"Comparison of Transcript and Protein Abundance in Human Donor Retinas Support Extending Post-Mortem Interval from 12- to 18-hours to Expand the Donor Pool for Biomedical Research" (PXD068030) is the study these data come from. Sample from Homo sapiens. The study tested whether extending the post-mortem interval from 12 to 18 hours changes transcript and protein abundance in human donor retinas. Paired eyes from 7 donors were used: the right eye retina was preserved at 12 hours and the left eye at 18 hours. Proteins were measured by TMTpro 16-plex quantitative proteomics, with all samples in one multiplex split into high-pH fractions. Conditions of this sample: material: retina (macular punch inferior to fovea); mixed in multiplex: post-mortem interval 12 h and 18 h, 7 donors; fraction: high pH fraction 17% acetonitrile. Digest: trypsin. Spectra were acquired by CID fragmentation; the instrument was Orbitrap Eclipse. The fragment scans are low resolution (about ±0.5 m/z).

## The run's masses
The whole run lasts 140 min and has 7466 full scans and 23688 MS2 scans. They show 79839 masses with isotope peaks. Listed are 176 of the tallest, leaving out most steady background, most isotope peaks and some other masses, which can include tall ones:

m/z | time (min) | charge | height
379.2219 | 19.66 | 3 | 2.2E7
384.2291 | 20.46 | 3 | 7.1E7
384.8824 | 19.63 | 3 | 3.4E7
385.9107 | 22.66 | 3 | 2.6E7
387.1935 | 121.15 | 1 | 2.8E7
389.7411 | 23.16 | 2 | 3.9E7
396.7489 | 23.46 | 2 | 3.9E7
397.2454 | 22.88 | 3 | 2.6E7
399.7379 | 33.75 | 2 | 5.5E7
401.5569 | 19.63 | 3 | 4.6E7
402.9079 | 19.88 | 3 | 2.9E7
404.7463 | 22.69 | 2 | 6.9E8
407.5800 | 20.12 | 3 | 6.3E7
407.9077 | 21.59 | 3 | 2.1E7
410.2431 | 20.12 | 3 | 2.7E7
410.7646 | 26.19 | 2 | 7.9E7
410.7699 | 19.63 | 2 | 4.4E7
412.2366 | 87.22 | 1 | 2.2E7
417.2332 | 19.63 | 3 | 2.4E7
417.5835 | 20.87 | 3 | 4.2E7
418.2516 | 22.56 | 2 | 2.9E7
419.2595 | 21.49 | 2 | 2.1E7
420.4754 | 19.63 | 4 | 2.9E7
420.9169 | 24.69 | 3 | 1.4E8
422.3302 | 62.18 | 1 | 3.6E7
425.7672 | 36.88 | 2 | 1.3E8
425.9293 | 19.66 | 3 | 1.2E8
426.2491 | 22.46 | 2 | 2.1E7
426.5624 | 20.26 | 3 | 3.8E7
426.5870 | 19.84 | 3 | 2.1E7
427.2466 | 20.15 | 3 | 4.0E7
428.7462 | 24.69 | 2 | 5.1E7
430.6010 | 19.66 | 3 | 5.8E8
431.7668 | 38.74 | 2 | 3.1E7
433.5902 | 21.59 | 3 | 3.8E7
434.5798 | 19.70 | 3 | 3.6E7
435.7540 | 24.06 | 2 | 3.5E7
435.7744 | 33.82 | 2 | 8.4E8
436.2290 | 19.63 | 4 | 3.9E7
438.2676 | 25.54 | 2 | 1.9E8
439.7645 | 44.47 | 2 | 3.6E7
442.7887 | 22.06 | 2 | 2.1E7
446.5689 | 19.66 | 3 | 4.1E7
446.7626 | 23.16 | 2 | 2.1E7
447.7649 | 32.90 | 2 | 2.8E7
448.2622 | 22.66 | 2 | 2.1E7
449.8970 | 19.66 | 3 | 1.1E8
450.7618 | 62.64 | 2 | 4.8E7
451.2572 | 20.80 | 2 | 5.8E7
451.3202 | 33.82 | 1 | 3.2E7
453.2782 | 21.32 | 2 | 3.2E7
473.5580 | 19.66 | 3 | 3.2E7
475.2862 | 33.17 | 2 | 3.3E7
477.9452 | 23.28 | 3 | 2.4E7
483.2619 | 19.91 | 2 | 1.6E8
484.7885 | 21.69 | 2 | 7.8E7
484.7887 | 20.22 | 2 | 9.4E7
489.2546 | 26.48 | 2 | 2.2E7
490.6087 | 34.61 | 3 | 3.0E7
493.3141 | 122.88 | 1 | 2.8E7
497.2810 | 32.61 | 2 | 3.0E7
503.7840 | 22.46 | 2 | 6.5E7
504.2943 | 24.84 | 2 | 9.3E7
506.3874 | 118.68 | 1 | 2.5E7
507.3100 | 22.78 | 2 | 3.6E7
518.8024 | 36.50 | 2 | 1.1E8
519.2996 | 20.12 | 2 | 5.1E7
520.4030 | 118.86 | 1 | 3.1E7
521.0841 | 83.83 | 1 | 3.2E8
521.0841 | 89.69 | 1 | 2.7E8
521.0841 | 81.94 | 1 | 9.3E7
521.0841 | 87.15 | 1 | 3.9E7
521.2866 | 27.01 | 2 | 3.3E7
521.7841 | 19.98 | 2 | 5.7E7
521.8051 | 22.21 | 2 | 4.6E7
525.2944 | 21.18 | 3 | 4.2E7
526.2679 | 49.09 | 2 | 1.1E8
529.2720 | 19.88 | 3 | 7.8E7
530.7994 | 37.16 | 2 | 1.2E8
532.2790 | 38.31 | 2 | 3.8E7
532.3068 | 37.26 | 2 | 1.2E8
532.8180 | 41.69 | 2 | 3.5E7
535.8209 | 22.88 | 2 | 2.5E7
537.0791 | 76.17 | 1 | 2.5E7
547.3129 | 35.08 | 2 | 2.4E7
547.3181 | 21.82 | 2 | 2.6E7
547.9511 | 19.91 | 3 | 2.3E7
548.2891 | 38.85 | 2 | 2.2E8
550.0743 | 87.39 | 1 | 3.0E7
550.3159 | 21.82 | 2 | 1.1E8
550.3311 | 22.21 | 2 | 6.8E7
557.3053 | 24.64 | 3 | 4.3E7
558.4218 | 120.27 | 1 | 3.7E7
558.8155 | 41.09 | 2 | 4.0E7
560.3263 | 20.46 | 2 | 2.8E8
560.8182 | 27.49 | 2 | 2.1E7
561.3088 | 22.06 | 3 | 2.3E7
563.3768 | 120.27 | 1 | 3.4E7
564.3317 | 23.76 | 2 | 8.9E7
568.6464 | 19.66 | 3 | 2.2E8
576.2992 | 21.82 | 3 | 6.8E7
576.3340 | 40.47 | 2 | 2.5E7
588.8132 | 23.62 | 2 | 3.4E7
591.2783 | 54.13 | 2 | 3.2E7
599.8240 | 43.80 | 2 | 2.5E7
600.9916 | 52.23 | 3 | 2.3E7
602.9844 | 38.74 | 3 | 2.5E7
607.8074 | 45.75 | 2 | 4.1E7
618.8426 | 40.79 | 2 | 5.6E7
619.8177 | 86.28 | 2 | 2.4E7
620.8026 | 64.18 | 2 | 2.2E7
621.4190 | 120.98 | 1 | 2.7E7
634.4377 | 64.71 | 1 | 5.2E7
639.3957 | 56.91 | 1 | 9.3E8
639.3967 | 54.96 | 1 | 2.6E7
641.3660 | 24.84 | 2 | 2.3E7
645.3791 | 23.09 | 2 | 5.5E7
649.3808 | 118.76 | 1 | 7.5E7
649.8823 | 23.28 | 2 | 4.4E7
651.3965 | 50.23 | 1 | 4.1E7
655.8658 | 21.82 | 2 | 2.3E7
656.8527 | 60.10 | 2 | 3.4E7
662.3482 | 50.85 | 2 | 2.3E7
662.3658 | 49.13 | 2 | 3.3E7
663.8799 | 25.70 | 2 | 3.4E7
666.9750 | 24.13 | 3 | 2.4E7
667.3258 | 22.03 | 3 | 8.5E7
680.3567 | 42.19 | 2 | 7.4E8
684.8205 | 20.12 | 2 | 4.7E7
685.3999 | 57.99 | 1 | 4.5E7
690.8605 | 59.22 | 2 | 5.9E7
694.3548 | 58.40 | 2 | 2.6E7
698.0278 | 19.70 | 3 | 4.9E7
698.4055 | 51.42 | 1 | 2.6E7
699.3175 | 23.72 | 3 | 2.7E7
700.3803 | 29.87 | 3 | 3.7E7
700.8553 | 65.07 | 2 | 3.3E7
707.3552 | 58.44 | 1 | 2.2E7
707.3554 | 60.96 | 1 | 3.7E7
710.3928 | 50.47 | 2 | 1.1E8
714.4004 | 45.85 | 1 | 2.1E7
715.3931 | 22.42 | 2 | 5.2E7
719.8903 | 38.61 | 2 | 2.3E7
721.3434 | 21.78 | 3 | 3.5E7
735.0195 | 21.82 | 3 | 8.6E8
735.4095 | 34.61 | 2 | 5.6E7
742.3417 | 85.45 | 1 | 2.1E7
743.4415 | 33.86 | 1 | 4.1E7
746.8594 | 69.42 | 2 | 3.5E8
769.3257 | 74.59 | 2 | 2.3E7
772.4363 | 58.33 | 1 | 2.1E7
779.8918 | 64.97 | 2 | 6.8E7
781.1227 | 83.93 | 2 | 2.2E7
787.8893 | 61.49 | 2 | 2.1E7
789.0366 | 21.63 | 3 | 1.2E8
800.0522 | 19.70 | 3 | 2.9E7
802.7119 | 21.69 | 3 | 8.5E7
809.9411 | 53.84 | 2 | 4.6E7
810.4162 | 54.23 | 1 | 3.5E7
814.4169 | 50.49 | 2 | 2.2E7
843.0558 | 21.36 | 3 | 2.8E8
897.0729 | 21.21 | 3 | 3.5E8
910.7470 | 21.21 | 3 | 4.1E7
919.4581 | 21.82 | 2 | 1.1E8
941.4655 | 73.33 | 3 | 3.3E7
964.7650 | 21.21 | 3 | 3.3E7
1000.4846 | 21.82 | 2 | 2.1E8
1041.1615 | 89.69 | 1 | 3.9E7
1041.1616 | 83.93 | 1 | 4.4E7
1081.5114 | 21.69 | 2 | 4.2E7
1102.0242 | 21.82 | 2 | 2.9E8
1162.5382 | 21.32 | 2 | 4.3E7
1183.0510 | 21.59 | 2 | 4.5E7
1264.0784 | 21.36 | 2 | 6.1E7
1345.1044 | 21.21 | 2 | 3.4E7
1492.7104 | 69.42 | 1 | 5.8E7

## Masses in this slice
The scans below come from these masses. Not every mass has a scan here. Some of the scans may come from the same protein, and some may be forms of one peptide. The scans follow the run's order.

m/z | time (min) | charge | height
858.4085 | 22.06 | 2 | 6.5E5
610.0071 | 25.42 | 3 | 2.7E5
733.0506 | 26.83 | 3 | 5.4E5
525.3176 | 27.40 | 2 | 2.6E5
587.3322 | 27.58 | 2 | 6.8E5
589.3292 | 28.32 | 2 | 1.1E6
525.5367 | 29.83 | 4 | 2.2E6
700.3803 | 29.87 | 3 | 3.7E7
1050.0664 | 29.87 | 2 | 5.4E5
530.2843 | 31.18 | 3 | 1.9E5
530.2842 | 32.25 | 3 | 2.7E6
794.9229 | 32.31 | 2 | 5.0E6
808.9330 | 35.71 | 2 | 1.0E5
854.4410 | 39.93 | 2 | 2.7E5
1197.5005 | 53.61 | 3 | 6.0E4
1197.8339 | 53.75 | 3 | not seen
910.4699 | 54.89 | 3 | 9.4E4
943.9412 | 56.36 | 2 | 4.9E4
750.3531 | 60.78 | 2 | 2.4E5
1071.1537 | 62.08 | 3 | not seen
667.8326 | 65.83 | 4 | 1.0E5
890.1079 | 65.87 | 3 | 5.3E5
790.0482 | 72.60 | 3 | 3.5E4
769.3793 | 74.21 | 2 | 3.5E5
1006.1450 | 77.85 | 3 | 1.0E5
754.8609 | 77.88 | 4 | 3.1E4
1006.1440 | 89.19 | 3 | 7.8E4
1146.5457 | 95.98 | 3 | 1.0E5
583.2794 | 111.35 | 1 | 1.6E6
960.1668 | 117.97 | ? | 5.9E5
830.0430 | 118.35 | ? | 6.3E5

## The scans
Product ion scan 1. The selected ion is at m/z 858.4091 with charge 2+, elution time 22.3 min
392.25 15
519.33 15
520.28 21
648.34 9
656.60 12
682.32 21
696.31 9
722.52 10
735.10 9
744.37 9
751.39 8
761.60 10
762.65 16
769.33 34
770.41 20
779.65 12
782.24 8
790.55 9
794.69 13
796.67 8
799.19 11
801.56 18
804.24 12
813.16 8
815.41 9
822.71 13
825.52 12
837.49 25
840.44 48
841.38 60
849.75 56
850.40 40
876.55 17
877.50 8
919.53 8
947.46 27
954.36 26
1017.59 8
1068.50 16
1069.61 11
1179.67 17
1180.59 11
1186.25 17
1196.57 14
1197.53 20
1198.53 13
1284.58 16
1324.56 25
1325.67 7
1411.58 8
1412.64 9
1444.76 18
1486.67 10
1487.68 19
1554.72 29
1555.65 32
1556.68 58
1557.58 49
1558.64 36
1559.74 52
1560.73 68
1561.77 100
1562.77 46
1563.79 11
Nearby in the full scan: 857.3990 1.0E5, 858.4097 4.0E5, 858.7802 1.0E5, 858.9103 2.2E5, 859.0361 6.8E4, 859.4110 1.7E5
Suggested sequence: (tmtpro)-SQQNNASYSC(cam)PR 99%
Identified fragments:
392.25,b1+
519.33,y4+
520.28,b2+
648.34,b3+
682.32,y5+
744.37,b4-H2O+
751.39,y6-H2O+
769.33,y6+
770.41,y6+ iso1
840.44,y7+
849.75,precursor-H2O++
876.55,b5+
877.50,b5+ iso1
919.53,a6+
947.46,b6+
954.36,y8+
1068.50,y9+
1069.61,y9+ iso1
1196.57,y10+
1197.53,b8+
1198.53,b8+ iso1
1284.58,b9+
1324.56,y11+
1325.67,y11+ iso1
1444.76,b10+

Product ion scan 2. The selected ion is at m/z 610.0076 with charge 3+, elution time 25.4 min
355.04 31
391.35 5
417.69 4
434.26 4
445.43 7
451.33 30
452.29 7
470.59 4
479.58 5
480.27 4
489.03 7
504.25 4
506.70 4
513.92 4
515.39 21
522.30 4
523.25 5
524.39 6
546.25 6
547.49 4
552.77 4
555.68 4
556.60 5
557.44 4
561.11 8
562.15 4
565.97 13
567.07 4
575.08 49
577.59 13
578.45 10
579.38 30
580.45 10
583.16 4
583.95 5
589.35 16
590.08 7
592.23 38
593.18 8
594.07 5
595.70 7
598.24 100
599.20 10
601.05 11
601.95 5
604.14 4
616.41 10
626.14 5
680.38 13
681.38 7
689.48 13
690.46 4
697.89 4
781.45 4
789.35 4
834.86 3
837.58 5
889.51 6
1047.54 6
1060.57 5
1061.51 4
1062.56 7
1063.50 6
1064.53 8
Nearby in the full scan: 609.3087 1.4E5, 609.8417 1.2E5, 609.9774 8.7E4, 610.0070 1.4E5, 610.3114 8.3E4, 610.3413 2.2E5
Suggested sequence: (tmtpro)-AQQQESATTQK(tmtpro) 99%
Identified fragments:
451.33,y1+
452.29,y1+ iso1
504.25,b2+
515.39,b7-H2O++
565.97,b8-H2O++
575.08,b8++
579.38,y2+
580.45,y2+ iso1
616.41,b9-H2O++
680.38,y3+
681.38,y3+ iso1
689.48,b10++
781.45,y4+
889.51,b5+
1047.54,b7+

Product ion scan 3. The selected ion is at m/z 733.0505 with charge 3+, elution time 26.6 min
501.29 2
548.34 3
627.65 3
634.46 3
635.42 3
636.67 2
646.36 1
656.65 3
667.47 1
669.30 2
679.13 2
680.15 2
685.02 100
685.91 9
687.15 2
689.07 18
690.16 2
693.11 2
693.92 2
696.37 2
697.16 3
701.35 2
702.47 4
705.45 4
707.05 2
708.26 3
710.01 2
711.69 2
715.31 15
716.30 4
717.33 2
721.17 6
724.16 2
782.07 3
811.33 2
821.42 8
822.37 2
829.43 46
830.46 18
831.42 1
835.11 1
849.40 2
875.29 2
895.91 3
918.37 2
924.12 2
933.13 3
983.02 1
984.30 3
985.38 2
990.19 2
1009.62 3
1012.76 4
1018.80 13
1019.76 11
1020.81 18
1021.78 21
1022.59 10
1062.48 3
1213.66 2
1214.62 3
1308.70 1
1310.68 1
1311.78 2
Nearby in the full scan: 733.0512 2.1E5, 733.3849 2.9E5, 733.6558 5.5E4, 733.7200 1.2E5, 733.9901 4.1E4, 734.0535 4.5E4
Suggested sequence: (tmtpro)-GSGEADK(tmtpro)DPSGSPASAR 90%
Identified fragments:
685.02,b8++
689.07,y11++
715.31,y8-NH3+
716.30,y8-NH3+ iso1
782.07,y13++
821.42,b6+
822.37,b6+ iso1
829.43,y9+
830.46,y9+ iso1
933.13,b14++

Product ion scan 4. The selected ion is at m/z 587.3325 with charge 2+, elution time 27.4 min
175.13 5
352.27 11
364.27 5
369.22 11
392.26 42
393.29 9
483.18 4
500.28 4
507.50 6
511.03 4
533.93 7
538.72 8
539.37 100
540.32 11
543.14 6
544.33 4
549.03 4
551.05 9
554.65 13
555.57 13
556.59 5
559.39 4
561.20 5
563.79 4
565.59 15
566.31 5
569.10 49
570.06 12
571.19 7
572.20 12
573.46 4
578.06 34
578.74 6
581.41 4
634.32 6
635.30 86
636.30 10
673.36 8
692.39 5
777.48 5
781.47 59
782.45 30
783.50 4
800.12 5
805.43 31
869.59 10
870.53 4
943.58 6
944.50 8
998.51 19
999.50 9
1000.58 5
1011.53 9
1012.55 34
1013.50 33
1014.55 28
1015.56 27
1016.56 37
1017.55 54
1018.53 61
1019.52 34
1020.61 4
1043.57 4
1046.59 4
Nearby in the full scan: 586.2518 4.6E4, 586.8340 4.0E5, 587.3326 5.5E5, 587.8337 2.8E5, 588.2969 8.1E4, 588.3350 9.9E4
Suggested sequence: (tmtpro)-SQDGLPPR 90%
Identified fragments:
175.13,y1+
352.27,y3-NH3+
364.27,a1+
369.22,y3+
392.26,b1+
393.29,b1+ iso1
539.37,y5+
540.32,y5+ iso1
578.06,precursor-H2O++
635.30,b3+
692.39,b4+
777.48,a5+
782.45,y7+
783.50,y7+ iso1
805.43,b5+

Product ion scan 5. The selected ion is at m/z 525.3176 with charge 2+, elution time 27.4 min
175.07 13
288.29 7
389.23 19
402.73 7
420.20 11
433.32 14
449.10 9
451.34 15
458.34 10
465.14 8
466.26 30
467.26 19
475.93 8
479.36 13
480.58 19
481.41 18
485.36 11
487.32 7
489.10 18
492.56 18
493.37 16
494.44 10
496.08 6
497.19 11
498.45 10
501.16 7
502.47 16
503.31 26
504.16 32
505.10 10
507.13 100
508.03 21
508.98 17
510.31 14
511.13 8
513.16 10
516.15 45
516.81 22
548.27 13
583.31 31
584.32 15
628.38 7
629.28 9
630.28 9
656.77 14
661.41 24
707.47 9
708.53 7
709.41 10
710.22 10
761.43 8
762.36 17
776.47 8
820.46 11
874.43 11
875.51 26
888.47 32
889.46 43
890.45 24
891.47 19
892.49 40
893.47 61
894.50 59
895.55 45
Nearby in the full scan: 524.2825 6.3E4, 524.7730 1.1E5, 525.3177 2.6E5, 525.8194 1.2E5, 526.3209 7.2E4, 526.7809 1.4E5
Suggested sequence: none found

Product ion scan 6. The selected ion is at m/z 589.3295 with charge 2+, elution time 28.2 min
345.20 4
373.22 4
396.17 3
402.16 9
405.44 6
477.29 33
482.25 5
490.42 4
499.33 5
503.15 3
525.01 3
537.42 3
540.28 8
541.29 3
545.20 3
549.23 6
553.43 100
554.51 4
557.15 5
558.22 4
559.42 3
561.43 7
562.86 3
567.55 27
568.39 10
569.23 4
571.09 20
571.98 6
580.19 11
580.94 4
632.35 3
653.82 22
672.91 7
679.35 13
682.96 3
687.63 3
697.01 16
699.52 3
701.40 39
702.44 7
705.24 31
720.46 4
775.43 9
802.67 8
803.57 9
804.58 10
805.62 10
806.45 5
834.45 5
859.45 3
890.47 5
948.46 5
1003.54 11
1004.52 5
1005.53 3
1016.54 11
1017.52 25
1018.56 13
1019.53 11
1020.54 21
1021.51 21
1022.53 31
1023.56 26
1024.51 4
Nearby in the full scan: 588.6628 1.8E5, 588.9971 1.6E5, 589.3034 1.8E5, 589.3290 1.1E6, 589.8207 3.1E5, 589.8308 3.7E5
Suggested sequence: (tmtpro)-GDTTPNLR 90%
Identified fragments:
402.16,y3+
477.29,b2+
482.25,y4-NH3+
499.33,y4+
580.19,precursor-H2O++
679.35,b4+
701.40,y6+
702.44,y6+ iso1
890.47,b6+
1003.54,b7+
1004.52,b7+ iso1

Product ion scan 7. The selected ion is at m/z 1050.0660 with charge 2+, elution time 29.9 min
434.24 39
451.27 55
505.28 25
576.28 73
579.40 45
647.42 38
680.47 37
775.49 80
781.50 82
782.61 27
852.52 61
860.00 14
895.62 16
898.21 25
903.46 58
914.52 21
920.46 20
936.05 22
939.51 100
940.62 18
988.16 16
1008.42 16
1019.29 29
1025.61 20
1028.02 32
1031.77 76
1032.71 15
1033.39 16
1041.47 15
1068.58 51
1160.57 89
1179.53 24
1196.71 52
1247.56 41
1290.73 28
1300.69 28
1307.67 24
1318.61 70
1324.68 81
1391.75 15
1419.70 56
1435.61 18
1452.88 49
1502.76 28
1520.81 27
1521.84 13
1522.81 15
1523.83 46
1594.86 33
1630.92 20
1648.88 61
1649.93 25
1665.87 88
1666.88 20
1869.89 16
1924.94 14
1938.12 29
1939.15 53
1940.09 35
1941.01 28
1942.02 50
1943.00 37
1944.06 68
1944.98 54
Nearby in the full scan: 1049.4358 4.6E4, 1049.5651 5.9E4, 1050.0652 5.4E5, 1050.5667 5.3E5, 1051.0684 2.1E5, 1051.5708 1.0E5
Against scan 2, this peptide measures about 271.12 Da heavier. Recurring here: that scan's y1+, y2+, y3+ and y4+. Shifted by that mass: that scan's b2+ to 775.49 (b5+ here), b5+ to 1160.57 (b8+ here), b7+ to 1318.61 (b10+ here).
Suggested sequence: (tmtpro)-EAAAQQQESATTQK(tmtpro) 99%
Identified fragments:
434.24,b1+
451.27,y1+
505.28,b2+
576.28,b3+
579.40,y2+
647.42,b4+
680.47,y3+
775.49,b5+
781.50,y4+
782.61,y4+ iso1
852.52,y5+
903.46,b6+
939.51,y6+
940.62,y6+ iso1
1068.58,y7+
1160.57,b8+
1179.53,y8-NH3+
1196.71,y8+
1247.56,b9+
1300.69,b10-H2O+
1307.67,y9-NH3+
1318.61,b10+
1324.68,y9+
1391.75,a11+
1419.70,b11+
1452.88,y10+
1502.76,b12-H2O+
1520.81,b12+
1521.84,b12+ iso1
1523.83,y11+
1594.86,y12+
1630.92,b13-H2O+
1648.88,b13+
1649.93,b13+ iso1
1665.87,y13+
1666.88,y13+ iso1

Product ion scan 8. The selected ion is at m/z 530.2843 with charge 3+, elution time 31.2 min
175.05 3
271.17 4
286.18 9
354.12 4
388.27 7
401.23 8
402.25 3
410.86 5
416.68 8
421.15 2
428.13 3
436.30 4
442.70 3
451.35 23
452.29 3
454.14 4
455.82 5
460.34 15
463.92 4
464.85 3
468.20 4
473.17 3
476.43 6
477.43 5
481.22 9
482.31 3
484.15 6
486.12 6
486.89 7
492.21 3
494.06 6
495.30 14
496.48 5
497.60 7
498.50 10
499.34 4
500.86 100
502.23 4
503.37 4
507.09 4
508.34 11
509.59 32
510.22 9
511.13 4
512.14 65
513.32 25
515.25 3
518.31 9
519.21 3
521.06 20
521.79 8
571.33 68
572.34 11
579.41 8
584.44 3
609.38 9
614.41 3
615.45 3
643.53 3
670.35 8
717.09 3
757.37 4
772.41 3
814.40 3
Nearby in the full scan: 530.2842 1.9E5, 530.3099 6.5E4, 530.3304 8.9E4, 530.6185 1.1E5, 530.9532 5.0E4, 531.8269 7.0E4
Suggested sequence: (tmtpro)-QGGGGGGGSVPGIER 99%
Identified fragments:
175.05,y1+
286.18,y2-H2O+ or y5++
416.68,b8++
436.30,y9++
451.35,b9-H2O++
460.34,b9++
500.86,b10-H2O++
509.59,b10++
521.79,y12++
571.33,y5+
572.34,y5+ iso1
670.35,y6+

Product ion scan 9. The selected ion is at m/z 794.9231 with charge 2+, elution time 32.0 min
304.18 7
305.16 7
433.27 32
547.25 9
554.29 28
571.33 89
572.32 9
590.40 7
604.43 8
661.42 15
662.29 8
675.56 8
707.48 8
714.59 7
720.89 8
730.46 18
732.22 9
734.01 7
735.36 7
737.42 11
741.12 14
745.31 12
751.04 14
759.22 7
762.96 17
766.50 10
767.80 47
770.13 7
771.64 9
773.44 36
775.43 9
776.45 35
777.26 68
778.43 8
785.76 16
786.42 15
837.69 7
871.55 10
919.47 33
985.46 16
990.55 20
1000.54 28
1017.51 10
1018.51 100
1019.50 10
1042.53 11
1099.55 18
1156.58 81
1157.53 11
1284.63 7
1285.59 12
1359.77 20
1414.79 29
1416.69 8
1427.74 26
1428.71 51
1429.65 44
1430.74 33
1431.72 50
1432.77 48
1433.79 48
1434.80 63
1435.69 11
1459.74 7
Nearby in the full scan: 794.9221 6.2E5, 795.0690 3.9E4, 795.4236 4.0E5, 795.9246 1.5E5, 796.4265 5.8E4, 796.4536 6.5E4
Suggested sequence: (tmtpro)-QGGGGGGGSVPGIER 99%
Identified fragments:
304.18,y2+
433.27,b1+
547.25,b3+
554.29,y5-NH3+
571.33,y5+
572.32,y5+ iso1
604.43,b4+
661.42,b5+
662.29,b5+ iso1
775.43,b7+
785.76,precursor-H2O++
871.55,y9+
919.47,b9+
985.46,y11+
990.55,a10+
1000.54,b10-H2O+
1018.51,b10+
1019.50,b10+ iso1
1042.53,y12+
1099.55,y13+
1156.58,y14+
1157.53,y14+ iso1
1285.59,b13+
1414.79,b14+

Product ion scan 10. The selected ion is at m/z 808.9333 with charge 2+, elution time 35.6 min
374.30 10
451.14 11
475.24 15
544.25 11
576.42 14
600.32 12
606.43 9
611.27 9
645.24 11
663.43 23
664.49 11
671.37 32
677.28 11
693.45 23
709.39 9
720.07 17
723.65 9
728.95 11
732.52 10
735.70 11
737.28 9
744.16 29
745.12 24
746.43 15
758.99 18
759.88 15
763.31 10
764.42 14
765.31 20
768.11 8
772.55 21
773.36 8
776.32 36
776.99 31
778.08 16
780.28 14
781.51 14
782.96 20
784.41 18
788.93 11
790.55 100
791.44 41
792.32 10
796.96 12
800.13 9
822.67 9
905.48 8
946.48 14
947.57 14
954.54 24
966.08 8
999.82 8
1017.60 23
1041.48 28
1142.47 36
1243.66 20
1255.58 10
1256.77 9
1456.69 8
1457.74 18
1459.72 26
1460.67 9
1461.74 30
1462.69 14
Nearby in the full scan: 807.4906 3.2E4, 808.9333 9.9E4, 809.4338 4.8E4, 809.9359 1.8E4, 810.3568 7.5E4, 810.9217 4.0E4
Suggested sequence: (tmtpro)-GLTSPGEAPEAGAR 99%
Identified fragments:
374.30,y4+
475.24,b2+
576.42,b3+
600.32,y6+
663.43,b4+
664.49,b4+ iso1
671.37,y7+
732.52,a5+
800.13,precursor-H2O++
946.48,b7+
954.54,y10+
1017.60,b8+
1041.48,y11+
1142.47,y12+
1243.66,b10+
1255.58,y13+
1256.77,y13+ iso1

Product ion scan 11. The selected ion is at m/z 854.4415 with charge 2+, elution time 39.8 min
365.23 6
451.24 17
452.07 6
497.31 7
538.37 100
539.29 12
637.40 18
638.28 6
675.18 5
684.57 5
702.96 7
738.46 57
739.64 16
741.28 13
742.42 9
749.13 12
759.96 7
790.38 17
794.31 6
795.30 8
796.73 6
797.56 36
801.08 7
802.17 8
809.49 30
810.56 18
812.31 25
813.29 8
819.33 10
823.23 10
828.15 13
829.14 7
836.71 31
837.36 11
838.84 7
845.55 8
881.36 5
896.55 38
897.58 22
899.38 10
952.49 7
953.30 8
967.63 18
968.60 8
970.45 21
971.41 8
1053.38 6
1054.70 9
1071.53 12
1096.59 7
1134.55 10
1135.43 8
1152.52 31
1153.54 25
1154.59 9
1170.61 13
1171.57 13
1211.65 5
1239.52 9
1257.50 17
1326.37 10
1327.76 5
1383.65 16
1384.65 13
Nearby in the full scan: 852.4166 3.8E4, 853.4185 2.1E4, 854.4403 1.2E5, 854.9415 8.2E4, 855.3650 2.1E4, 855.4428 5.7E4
Suggested sequence: NPLGDDEASATVSK(tmtpro) 99%
Identified fragments:
365.23,b4-NH3+
451.24,y1+
452.07,y1+ iso1
497.31,b5+
538.37,y2+
539.29,y2+ iso1
637.40,y3+
638.28,y3+ iso1
738.46,y4+
739.64,y4+ iso1
741.28,b7+
749.13,y12++
794.31,b8-H2O+
795.30,b8-NH3+
797.56,y13++
809.49,y5+
810.56,y5+ iso1
812.31,b8+
813.29,b8+ iso1
845.55,precursor-H2O++
881.36,b9-H2O+
896.55,y6+
897.58,y6+ iso1
899.38,b9+
952.49,b10-H2O+
953.30,b10-NH3+
967.63,y7+
968.60,y7+ iso1
970.45,b10+
971.41,b10+ iso1
1053.38,b11-H2O+
1071.53,b11+
1096.59,y8+
1152.52,b12-H2O+
1170.61,b12+
1211.65,y9+
1239.52,b13-H2O+
1257.50,b13+
1383.65,y11+
1384.65,y11+ iso1

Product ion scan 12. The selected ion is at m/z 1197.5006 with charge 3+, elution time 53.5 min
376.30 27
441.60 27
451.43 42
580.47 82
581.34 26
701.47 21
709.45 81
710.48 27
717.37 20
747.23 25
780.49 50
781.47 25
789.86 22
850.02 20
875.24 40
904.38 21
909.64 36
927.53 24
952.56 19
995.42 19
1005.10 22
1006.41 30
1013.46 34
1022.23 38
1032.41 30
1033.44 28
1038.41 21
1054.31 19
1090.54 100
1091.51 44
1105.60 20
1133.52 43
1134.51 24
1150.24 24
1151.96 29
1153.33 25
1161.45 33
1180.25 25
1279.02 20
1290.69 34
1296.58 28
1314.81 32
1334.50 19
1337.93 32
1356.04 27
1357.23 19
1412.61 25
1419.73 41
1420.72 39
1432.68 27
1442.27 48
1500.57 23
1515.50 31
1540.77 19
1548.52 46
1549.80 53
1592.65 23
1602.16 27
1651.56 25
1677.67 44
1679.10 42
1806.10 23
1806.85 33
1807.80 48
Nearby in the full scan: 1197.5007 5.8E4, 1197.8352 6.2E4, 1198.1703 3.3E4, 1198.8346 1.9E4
Suggested sequence: (tmtpro)-APDAEDEEEEEEEDEEDEEEEAEEK(tmtpro) 99%
Identified fragments:
376.30,b1+
451.43,y1+
580.47,y2+
581.34,y2+ iso1
709.45,y3+
710.48,y3+ iso1
780.49,y4+
781.47,y4+ iso1
909.64,y5+
952.56,b14-H2O++
1022.23,y14++
1032.41,b7+
1038.41,y6+
1090.54,b16++
1161.45,b8+
1290.69,b9+
1296.58,y8+
1419.73,b10+
1420.72,b10+ iso1
1432.68,b22-H2O++
1540.77,y10+
1548.52,b11+
1677.67,b12+
1806.85,b13+

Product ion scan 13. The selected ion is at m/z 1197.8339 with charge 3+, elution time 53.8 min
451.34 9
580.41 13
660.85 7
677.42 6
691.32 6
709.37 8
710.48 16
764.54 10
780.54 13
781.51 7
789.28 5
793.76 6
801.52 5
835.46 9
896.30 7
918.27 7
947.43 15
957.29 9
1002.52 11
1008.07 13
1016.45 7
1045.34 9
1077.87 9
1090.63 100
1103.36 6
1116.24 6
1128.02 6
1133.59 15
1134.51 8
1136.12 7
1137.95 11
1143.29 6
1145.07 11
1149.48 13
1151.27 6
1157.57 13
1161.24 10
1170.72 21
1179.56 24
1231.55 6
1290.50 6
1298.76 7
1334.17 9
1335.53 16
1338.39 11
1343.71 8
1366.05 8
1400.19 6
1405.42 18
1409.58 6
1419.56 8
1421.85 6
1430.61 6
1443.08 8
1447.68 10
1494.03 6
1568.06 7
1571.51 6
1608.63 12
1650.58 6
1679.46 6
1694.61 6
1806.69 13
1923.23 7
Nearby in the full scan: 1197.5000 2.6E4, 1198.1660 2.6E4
Suggested sequence: (tmtpro)-APDAEDEEEEEEEDEEDEEEEAEEK(tmtpro) with an M+1 precursor 90%
Identified fragments:
451.34,y1+
580.41,y2+
691.32,y3-H2O+
709.37,y3+
710.48,b10++
780.54,y4+
781.51,y4+ iso1
835.46,y11++
957.29,y13++
1090.63,b16++
1133.59,a8+
1149.48,y7-H2O+
1151.27,y16++
1290.50,b9+
1335.53,y19-H2O++
1419.56,b10+
1806.69,b13+

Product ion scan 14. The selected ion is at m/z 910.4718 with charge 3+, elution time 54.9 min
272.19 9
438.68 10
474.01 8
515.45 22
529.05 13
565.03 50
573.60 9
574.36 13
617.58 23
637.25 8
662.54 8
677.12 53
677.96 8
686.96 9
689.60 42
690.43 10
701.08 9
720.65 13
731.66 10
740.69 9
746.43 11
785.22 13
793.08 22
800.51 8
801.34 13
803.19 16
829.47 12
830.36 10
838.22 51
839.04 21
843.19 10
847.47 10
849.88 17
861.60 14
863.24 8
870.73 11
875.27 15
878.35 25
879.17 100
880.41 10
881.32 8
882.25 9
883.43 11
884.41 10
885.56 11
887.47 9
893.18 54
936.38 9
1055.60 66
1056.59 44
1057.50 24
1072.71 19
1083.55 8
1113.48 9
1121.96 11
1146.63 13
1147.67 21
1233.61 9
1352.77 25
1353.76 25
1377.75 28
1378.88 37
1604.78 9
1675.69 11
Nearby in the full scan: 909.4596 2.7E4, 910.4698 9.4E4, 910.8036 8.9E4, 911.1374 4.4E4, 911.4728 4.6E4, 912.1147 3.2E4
Suggested sequence: (tmtpro)-ELQAEATVSGSPEAPGTNVVSEPR 90%
Identified fragments:
272.19,y2+
474.01,b6++
617.58,b9++
677.12,y13++
689.60,b11++
720.65,y14++
746.43,b4+
800.51,y7+
838.22,b14++
847.47,a5+
883.43,y8-H2O+ or y18-H2O++
1055.60,y10+
1056.59,y10+ iso1
1121.96,b20++
1146.63,b8+
1233.61,b9+
1352.77,y13+
1353.76,y13+ iso1
1377.75,b11+

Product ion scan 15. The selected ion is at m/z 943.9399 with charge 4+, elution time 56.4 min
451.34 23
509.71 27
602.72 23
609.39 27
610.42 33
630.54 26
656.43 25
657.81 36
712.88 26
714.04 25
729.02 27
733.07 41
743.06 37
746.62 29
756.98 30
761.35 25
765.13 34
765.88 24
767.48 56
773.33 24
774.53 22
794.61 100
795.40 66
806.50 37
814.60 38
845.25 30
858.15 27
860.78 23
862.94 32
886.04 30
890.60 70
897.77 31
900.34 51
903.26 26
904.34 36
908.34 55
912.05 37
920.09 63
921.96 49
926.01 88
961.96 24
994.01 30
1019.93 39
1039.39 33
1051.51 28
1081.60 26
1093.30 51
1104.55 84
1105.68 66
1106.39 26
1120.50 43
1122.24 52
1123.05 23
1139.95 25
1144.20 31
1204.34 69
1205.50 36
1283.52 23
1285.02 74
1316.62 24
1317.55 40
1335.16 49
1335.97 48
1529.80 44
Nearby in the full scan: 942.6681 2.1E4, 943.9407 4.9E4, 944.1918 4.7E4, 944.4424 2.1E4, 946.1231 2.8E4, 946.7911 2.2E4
Suggested sequence: (tmtpro)-VSWENPSPQEAPAAESAEPSQAPC(cam)SETSEAAPR with an M+1 precursor 65% or (tmtpro)-VSWEN(deam)PSPQEAPAAESAEPSQAPC(cam)SETSEAAPR 15% or (tmtpro)-VSWENPSPQEAPAAESAEPSQ(deam)APC(cam)SETSEAAPR 5%
A deamidated peptide is hard to tell from a heavier isotope of the unmodified one.
Identified fragments for the first candidate:
602.72,y11++
630.54,y6+
806.50,b4+
1093.30,b18++
1104.55,b7+
1105.68,b7+ iso1
1122.24,y22++
1204.34,y11+
1205.50,y11+ iso1
1285.02,b22++
1529.80,b11+

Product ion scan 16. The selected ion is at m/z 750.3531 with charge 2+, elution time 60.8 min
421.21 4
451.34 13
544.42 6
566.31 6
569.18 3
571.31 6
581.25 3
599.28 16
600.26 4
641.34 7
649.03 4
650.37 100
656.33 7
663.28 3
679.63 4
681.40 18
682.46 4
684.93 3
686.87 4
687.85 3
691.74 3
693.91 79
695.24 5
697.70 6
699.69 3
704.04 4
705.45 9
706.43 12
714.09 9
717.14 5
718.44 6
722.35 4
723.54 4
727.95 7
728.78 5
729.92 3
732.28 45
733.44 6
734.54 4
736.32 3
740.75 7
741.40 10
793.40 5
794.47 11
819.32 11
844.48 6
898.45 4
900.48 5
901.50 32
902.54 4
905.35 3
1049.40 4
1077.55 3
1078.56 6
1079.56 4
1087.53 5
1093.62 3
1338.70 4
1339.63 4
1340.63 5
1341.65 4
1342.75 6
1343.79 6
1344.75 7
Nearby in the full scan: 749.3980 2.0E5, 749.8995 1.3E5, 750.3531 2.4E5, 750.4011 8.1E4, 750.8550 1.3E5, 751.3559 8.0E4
Suggested sequence: (ac)-ASPDWGYDDK(tmtpro) 99%
Identified fragments:
451.34,y1+
566.31,y2+
571.31,a5+
581.25,b5-H2O+
599.28,b5+
600.26,b5+ iso1
650.37,y8++
656.33,b6+
681.40,y3+
682.46,y3+ iso1
693.91,y9++
741.40,precursor-H2O++
819.32,b7+
844.48,y4+
901.50,y5+
902.54,y5+ iso1
1049.40,b9+
1087.53,y6+

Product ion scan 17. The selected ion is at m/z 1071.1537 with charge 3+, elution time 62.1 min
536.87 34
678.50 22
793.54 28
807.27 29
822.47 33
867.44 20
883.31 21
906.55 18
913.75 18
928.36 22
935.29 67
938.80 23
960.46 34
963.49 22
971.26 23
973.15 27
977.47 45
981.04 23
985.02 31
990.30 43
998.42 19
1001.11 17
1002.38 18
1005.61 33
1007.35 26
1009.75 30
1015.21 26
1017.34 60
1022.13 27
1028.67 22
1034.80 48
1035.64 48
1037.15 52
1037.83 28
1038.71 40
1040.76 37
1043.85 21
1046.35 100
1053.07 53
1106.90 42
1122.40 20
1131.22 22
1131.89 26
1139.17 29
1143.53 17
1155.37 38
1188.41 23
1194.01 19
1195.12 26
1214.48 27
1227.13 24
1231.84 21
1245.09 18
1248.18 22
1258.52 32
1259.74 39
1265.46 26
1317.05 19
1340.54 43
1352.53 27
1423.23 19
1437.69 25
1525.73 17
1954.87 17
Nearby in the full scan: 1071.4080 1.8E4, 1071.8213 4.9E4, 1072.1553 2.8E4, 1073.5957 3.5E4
Suggested sequence: (tmtpro)-DTWVEHWPEEDEC(cam)QDEENQK(tmtpro) 99%
Identified fragments:
536.87,b6++
678.50,b8++
807.27,b10++
822.47,y4+
935.29,b5+
977.47,y13++
1009.75,b13++
1122.40,b15-NH3++ or b15-H2O++
1131.22,b15++
1139.17,y15++
1258.52,b7+
1259.74,b17++
1317.05,b18++

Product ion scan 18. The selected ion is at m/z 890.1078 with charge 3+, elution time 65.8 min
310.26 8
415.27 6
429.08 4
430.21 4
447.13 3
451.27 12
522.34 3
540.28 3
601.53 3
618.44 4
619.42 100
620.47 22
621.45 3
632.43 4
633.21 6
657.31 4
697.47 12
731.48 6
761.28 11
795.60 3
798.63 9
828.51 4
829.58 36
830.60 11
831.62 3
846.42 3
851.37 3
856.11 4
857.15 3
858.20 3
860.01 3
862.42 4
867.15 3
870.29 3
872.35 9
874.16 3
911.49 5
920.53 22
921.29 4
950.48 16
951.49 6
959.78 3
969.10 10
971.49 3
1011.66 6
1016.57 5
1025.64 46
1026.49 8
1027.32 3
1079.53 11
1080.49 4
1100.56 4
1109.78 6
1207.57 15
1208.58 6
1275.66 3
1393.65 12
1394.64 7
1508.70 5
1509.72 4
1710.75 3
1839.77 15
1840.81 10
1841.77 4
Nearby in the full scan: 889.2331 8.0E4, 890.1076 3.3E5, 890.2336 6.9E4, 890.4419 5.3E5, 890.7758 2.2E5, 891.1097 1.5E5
Suggested sequence: (tmtpro)-AADC(cam)EVEQWDSDEPIPAK(tmtpro) 99%
Identified fragments:
310.26,y3++
415.27,y5++
451.27,y1+
522.34,y2+
619.42,y3+
620.47,y3+ iso1
697.47,b9++
731.48,y10++
795.60,y11++
798.63,b11++
829.58,y5+
830.60,y5+ iso1
851.37,b5+
856.11,b12++
860.01,y12++
911.49,b13-H2O++
920.53,b13++
950.48,b6+
951.49,b6+ iso1
969.10,b14++
1016.57,b15-H2O++
1025.64,b15++
1079.53,b7+
1080.49,b7+ iso1
1100.56,b17-H2O++
1207.57,b8+
1208.58,b8+ iso1
1275.66,y9+
1393.65,b9+
1394.64,b9+ iso1
1508.70,b10+
1509.72,b10+ iso1
1710.75,b12+
1839.77,b13+
1840.81,b13+ iso1

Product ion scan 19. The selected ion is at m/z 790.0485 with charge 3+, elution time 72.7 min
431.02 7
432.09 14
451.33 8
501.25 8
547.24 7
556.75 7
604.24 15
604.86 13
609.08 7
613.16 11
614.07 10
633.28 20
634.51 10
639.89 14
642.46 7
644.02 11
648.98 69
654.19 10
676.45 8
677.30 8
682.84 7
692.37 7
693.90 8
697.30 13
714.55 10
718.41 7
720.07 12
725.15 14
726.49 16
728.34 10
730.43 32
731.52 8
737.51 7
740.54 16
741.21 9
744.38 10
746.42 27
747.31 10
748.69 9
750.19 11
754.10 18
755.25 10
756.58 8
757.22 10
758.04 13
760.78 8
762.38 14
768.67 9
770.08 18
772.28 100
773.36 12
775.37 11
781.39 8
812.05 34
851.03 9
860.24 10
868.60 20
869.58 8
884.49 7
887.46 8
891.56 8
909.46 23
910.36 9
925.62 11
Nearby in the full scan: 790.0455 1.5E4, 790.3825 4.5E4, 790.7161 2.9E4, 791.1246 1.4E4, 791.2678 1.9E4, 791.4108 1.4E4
Suggested sequence: (tmtpro)-EYQLNDSAAYYLN(deam)DLDR 75%
Identified fragments:
501.25,y4-NH3+
633.28,y5+
648.98,b9++
697.30,a3+
730.43,b10++
746.42,y6+
747.31,y6+ iso1
812.05,b11++
868.60,b12++
909.46,y7+
910.36,y7+ iso1

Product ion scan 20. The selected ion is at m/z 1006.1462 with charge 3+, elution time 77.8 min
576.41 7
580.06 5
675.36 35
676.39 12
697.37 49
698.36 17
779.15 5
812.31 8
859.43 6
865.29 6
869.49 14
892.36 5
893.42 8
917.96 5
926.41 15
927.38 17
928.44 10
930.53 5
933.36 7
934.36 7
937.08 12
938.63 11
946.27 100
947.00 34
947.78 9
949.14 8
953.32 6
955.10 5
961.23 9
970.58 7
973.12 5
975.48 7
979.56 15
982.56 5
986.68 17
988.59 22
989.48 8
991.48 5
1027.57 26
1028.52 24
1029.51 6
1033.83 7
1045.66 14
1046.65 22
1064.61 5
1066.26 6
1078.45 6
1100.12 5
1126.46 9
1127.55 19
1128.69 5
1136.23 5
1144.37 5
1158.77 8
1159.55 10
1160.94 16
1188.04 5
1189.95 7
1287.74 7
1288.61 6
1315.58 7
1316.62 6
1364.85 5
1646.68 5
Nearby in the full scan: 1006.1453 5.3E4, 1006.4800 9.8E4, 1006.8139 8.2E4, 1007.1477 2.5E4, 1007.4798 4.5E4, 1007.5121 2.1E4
Suggested sequence: (tmtpro)-AAEVPSSVIEDC(cam)DNVVTGGDPFYDR 99%
Identified fragments:
576.41,b3+
675.36,b4+
676.39,b4+ iso1
697.37,y5+
698.36,y5+ iso1
812.31,y6+
859.43,b6+
869.49,y7+
926.41,y8+
937.08,b15-H2O++
946.27,b15++
986.68,y17++ or b16-H2O++
1027.57,y9+ or b8-H2O+
1045.66,b8+
1126.46,y10+
1158.77,b9+
1160.94,b20++
1287.74,b10+
1288.61,b10+ iso1

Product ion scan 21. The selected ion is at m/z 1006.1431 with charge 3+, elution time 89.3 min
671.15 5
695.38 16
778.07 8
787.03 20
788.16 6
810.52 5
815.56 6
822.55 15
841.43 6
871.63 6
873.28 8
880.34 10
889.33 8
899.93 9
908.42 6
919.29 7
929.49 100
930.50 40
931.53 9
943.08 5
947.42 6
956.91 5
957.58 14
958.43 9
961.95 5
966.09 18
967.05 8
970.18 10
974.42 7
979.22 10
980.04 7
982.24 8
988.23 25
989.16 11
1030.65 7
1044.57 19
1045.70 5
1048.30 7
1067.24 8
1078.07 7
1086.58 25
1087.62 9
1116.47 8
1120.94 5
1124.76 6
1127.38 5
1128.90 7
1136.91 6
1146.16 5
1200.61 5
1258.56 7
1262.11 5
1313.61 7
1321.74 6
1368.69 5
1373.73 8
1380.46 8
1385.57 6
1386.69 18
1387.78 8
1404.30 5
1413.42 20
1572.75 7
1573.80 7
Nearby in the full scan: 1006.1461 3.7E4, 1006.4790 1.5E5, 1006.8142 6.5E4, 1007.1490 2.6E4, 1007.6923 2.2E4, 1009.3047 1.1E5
Suggested sequence: (tmtpro)-AGYVDFEN(deam)GQWATDDIPDDLNSIR 80%
Identified fragments:
695.38,b4+
787.03,b11++
810.52,b5+
822.55,b12++
873.28,b13++
880.34,y15++
908.42,y16++
929.49,y8+
957.58,b6+
958.43,b6+ iso1
966.09,y17++
979.22,b15-H2O++
988.23,b15++
1030.65,y18++
1044.57,b16++
1086.58,b7+
1087.62,b7+ iso1
1258.56,b9+
1368.69,b10-H2O+
1373.73,y12+
1386.69,b10+
1387.78,b10+ iso1
1572.75,b11+
1573.80,b11+ iso1

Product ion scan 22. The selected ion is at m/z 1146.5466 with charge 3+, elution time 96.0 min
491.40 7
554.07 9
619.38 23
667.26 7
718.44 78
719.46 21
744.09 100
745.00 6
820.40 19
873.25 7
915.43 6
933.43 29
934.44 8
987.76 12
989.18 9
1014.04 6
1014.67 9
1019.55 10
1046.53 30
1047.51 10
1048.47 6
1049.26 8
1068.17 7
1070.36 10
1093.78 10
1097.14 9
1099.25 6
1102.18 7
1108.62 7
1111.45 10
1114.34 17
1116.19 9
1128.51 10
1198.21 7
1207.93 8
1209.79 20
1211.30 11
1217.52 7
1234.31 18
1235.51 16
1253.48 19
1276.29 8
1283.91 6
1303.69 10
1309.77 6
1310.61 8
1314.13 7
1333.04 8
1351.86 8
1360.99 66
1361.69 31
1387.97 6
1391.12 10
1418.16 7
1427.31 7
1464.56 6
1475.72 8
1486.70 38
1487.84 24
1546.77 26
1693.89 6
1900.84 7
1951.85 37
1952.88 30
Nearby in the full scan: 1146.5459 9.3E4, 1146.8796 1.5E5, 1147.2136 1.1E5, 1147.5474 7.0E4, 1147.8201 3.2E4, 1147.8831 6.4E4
Suggested sequence: (tmtpro)-DAQVPGFC(cam)GDLGGDEEPPFVLLDTDAAGDR 90%
Identified fragments:
491.40,b2+
619.38,b3+
718.44,b4+
719.46,b4+ iso1
744.09,y14++
820.40,y8+
873.25,y16++
915.43,y9-H2O+
933.43,y9+
934.44,y9+ iso1
987.76,y19++
1019.55,b7+
1046.53,y10+
1047.51,y10+ iso1
1128.51,y11-NH3+
1253.48,b21++
1283.91,y24++
1309.77,b22++
1360.99,y26++
1418.16,b24++
1486.70,y14+
1487.84,y14+ iso1
1693.89,b14+
1951.85,b16+
1952.88,b16+ iso1

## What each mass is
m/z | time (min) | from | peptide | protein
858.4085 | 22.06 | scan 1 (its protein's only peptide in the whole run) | (tmtpro)-SQQNNASYSC(cam)PR | RORB (rests on one peptide)
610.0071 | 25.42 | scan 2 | (tmtpro)-AQQQESATTQK(tmtpro) | RHO (or a close relative)
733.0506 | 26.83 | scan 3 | (tmtpro)-GSGEADK(tmtpro)DPSGSPASAR | TULP1
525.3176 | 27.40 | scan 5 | not assigned | -
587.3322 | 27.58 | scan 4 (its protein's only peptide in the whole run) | (tmtpro)-SQDGLPPR | ACOT9 (rests on one peptide)
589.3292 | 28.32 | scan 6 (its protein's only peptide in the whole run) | (tmtpro)-GDTTPNLR | ANK3 (rests on one peptide)
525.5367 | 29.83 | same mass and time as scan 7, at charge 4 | (tmtpro)-EAAAQQQESATTQK(tmtpro) | RHO
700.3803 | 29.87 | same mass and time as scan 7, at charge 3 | (tmtpro)-EAAAQQQESATTQK(tmtpro) | RHO
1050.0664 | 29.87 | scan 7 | (tmtpro)-EAAAQQQESATTQK(tmtpro) | RHO
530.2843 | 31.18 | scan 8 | (tmtpro)-QGGGGGGGSVPGIER | HNRNPM
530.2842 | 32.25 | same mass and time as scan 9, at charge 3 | (tmtpro)-QGGGGGGGSVPGIER | HNRNPM
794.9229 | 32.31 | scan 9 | (tmtpro)-QGGGGGGGSVPGIER | HNRNPM
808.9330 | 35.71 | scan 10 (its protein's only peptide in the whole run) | (tmtpro)-GLTSPGEAPEAGAR | PHF1 (rests on one peptide)
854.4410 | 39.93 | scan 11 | NPLGDDEASATVSK(tmtpro) | RHO
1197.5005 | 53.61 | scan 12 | (tmtpro)-APDAEDEEEEEEEDEEDEEEEAEEK(tmtpro) | TULP1
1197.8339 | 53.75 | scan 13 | (tmtpro)-APDAEDEEEEEEEDEEDEEEEAEEK(tmtpro) with an M+1 precursor | TULP1
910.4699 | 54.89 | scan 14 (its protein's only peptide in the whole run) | (tmtpro)-ELQAEATVSGSPEAPGTNVVSEPR | UBXN6 (rests on one peptide)
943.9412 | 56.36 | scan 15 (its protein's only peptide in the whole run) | (tmtpro)-VSWENPSPQEAPAAESAEPSQAPC(cam)SETSEAAPR with an M+1 precursor (uncertain) | PLEKHO2 (rests on one peptide)
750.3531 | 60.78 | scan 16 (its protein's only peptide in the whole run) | (ac)-ASPDWGYDDK(tmtpro) | CA1 (rests on one peptide)
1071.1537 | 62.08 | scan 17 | (tmtpro)-DTWVEHWPEEDEC(cam)QDEENQK(tmtpro) | C3
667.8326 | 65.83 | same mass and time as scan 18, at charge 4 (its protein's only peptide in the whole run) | (tmtpro)-AADC(cam)EVEQWDSDEPIPAK(tmtpro) | GRHPR (rests on one peptide)
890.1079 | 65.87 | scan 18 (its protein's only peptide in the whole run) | (tmtpro)-AADC(cam)EVEQWDSDEPIPAK(tmtpro) | GRHPR (rests on one peptide)
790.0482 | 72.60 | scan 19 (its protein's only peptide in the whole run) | (tmtpro)-EYQLNDSAAYYLN(deam)DLDR (uncertain) | GNAI1 (or a close relative), if the peptide is right (rests on one peptide)
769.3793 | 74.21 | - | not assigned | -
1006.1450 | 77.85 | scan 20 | (tmtpro)-AAEVPSSVIEDC(cam)DNVVTGGDPFYDR | KIF1A
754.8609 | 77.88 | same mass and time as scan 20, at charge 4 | (tmtpro)-AAEVPSSVIEDC(cam)DNVVTGGDPFYDR | KIF1A
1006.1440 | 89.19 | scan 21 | (tmtpro)-AGYVDFEN(deam)GQWATDDIPDDLNSIR (uncertain) | ADAR, if the peptide is right
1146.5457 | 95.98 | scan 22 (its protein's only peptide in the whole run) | (tmtpro)-DAQVPGFC(cam)GDLGGDEEPPFVLLDTDAAGDR | GUCY2D (rests on one peptide)
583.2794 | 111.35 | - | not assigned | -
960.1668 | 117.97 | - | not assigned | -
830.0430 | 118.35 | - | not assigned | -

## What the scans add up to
- Scans 2, 7 and 11: 3 peptides of Rhodopsin (RHO, P08100). These scans cover residues 232-245 and 326-339 of its 348 residues. 1 of the peptides could also come from a close relative.
- Scans 3, 12 and 13: 2 peptides of Tubby-related protein 1 (TULP1, O00294). These scans cover residues 111-135 and 201-217 of its 542 residues.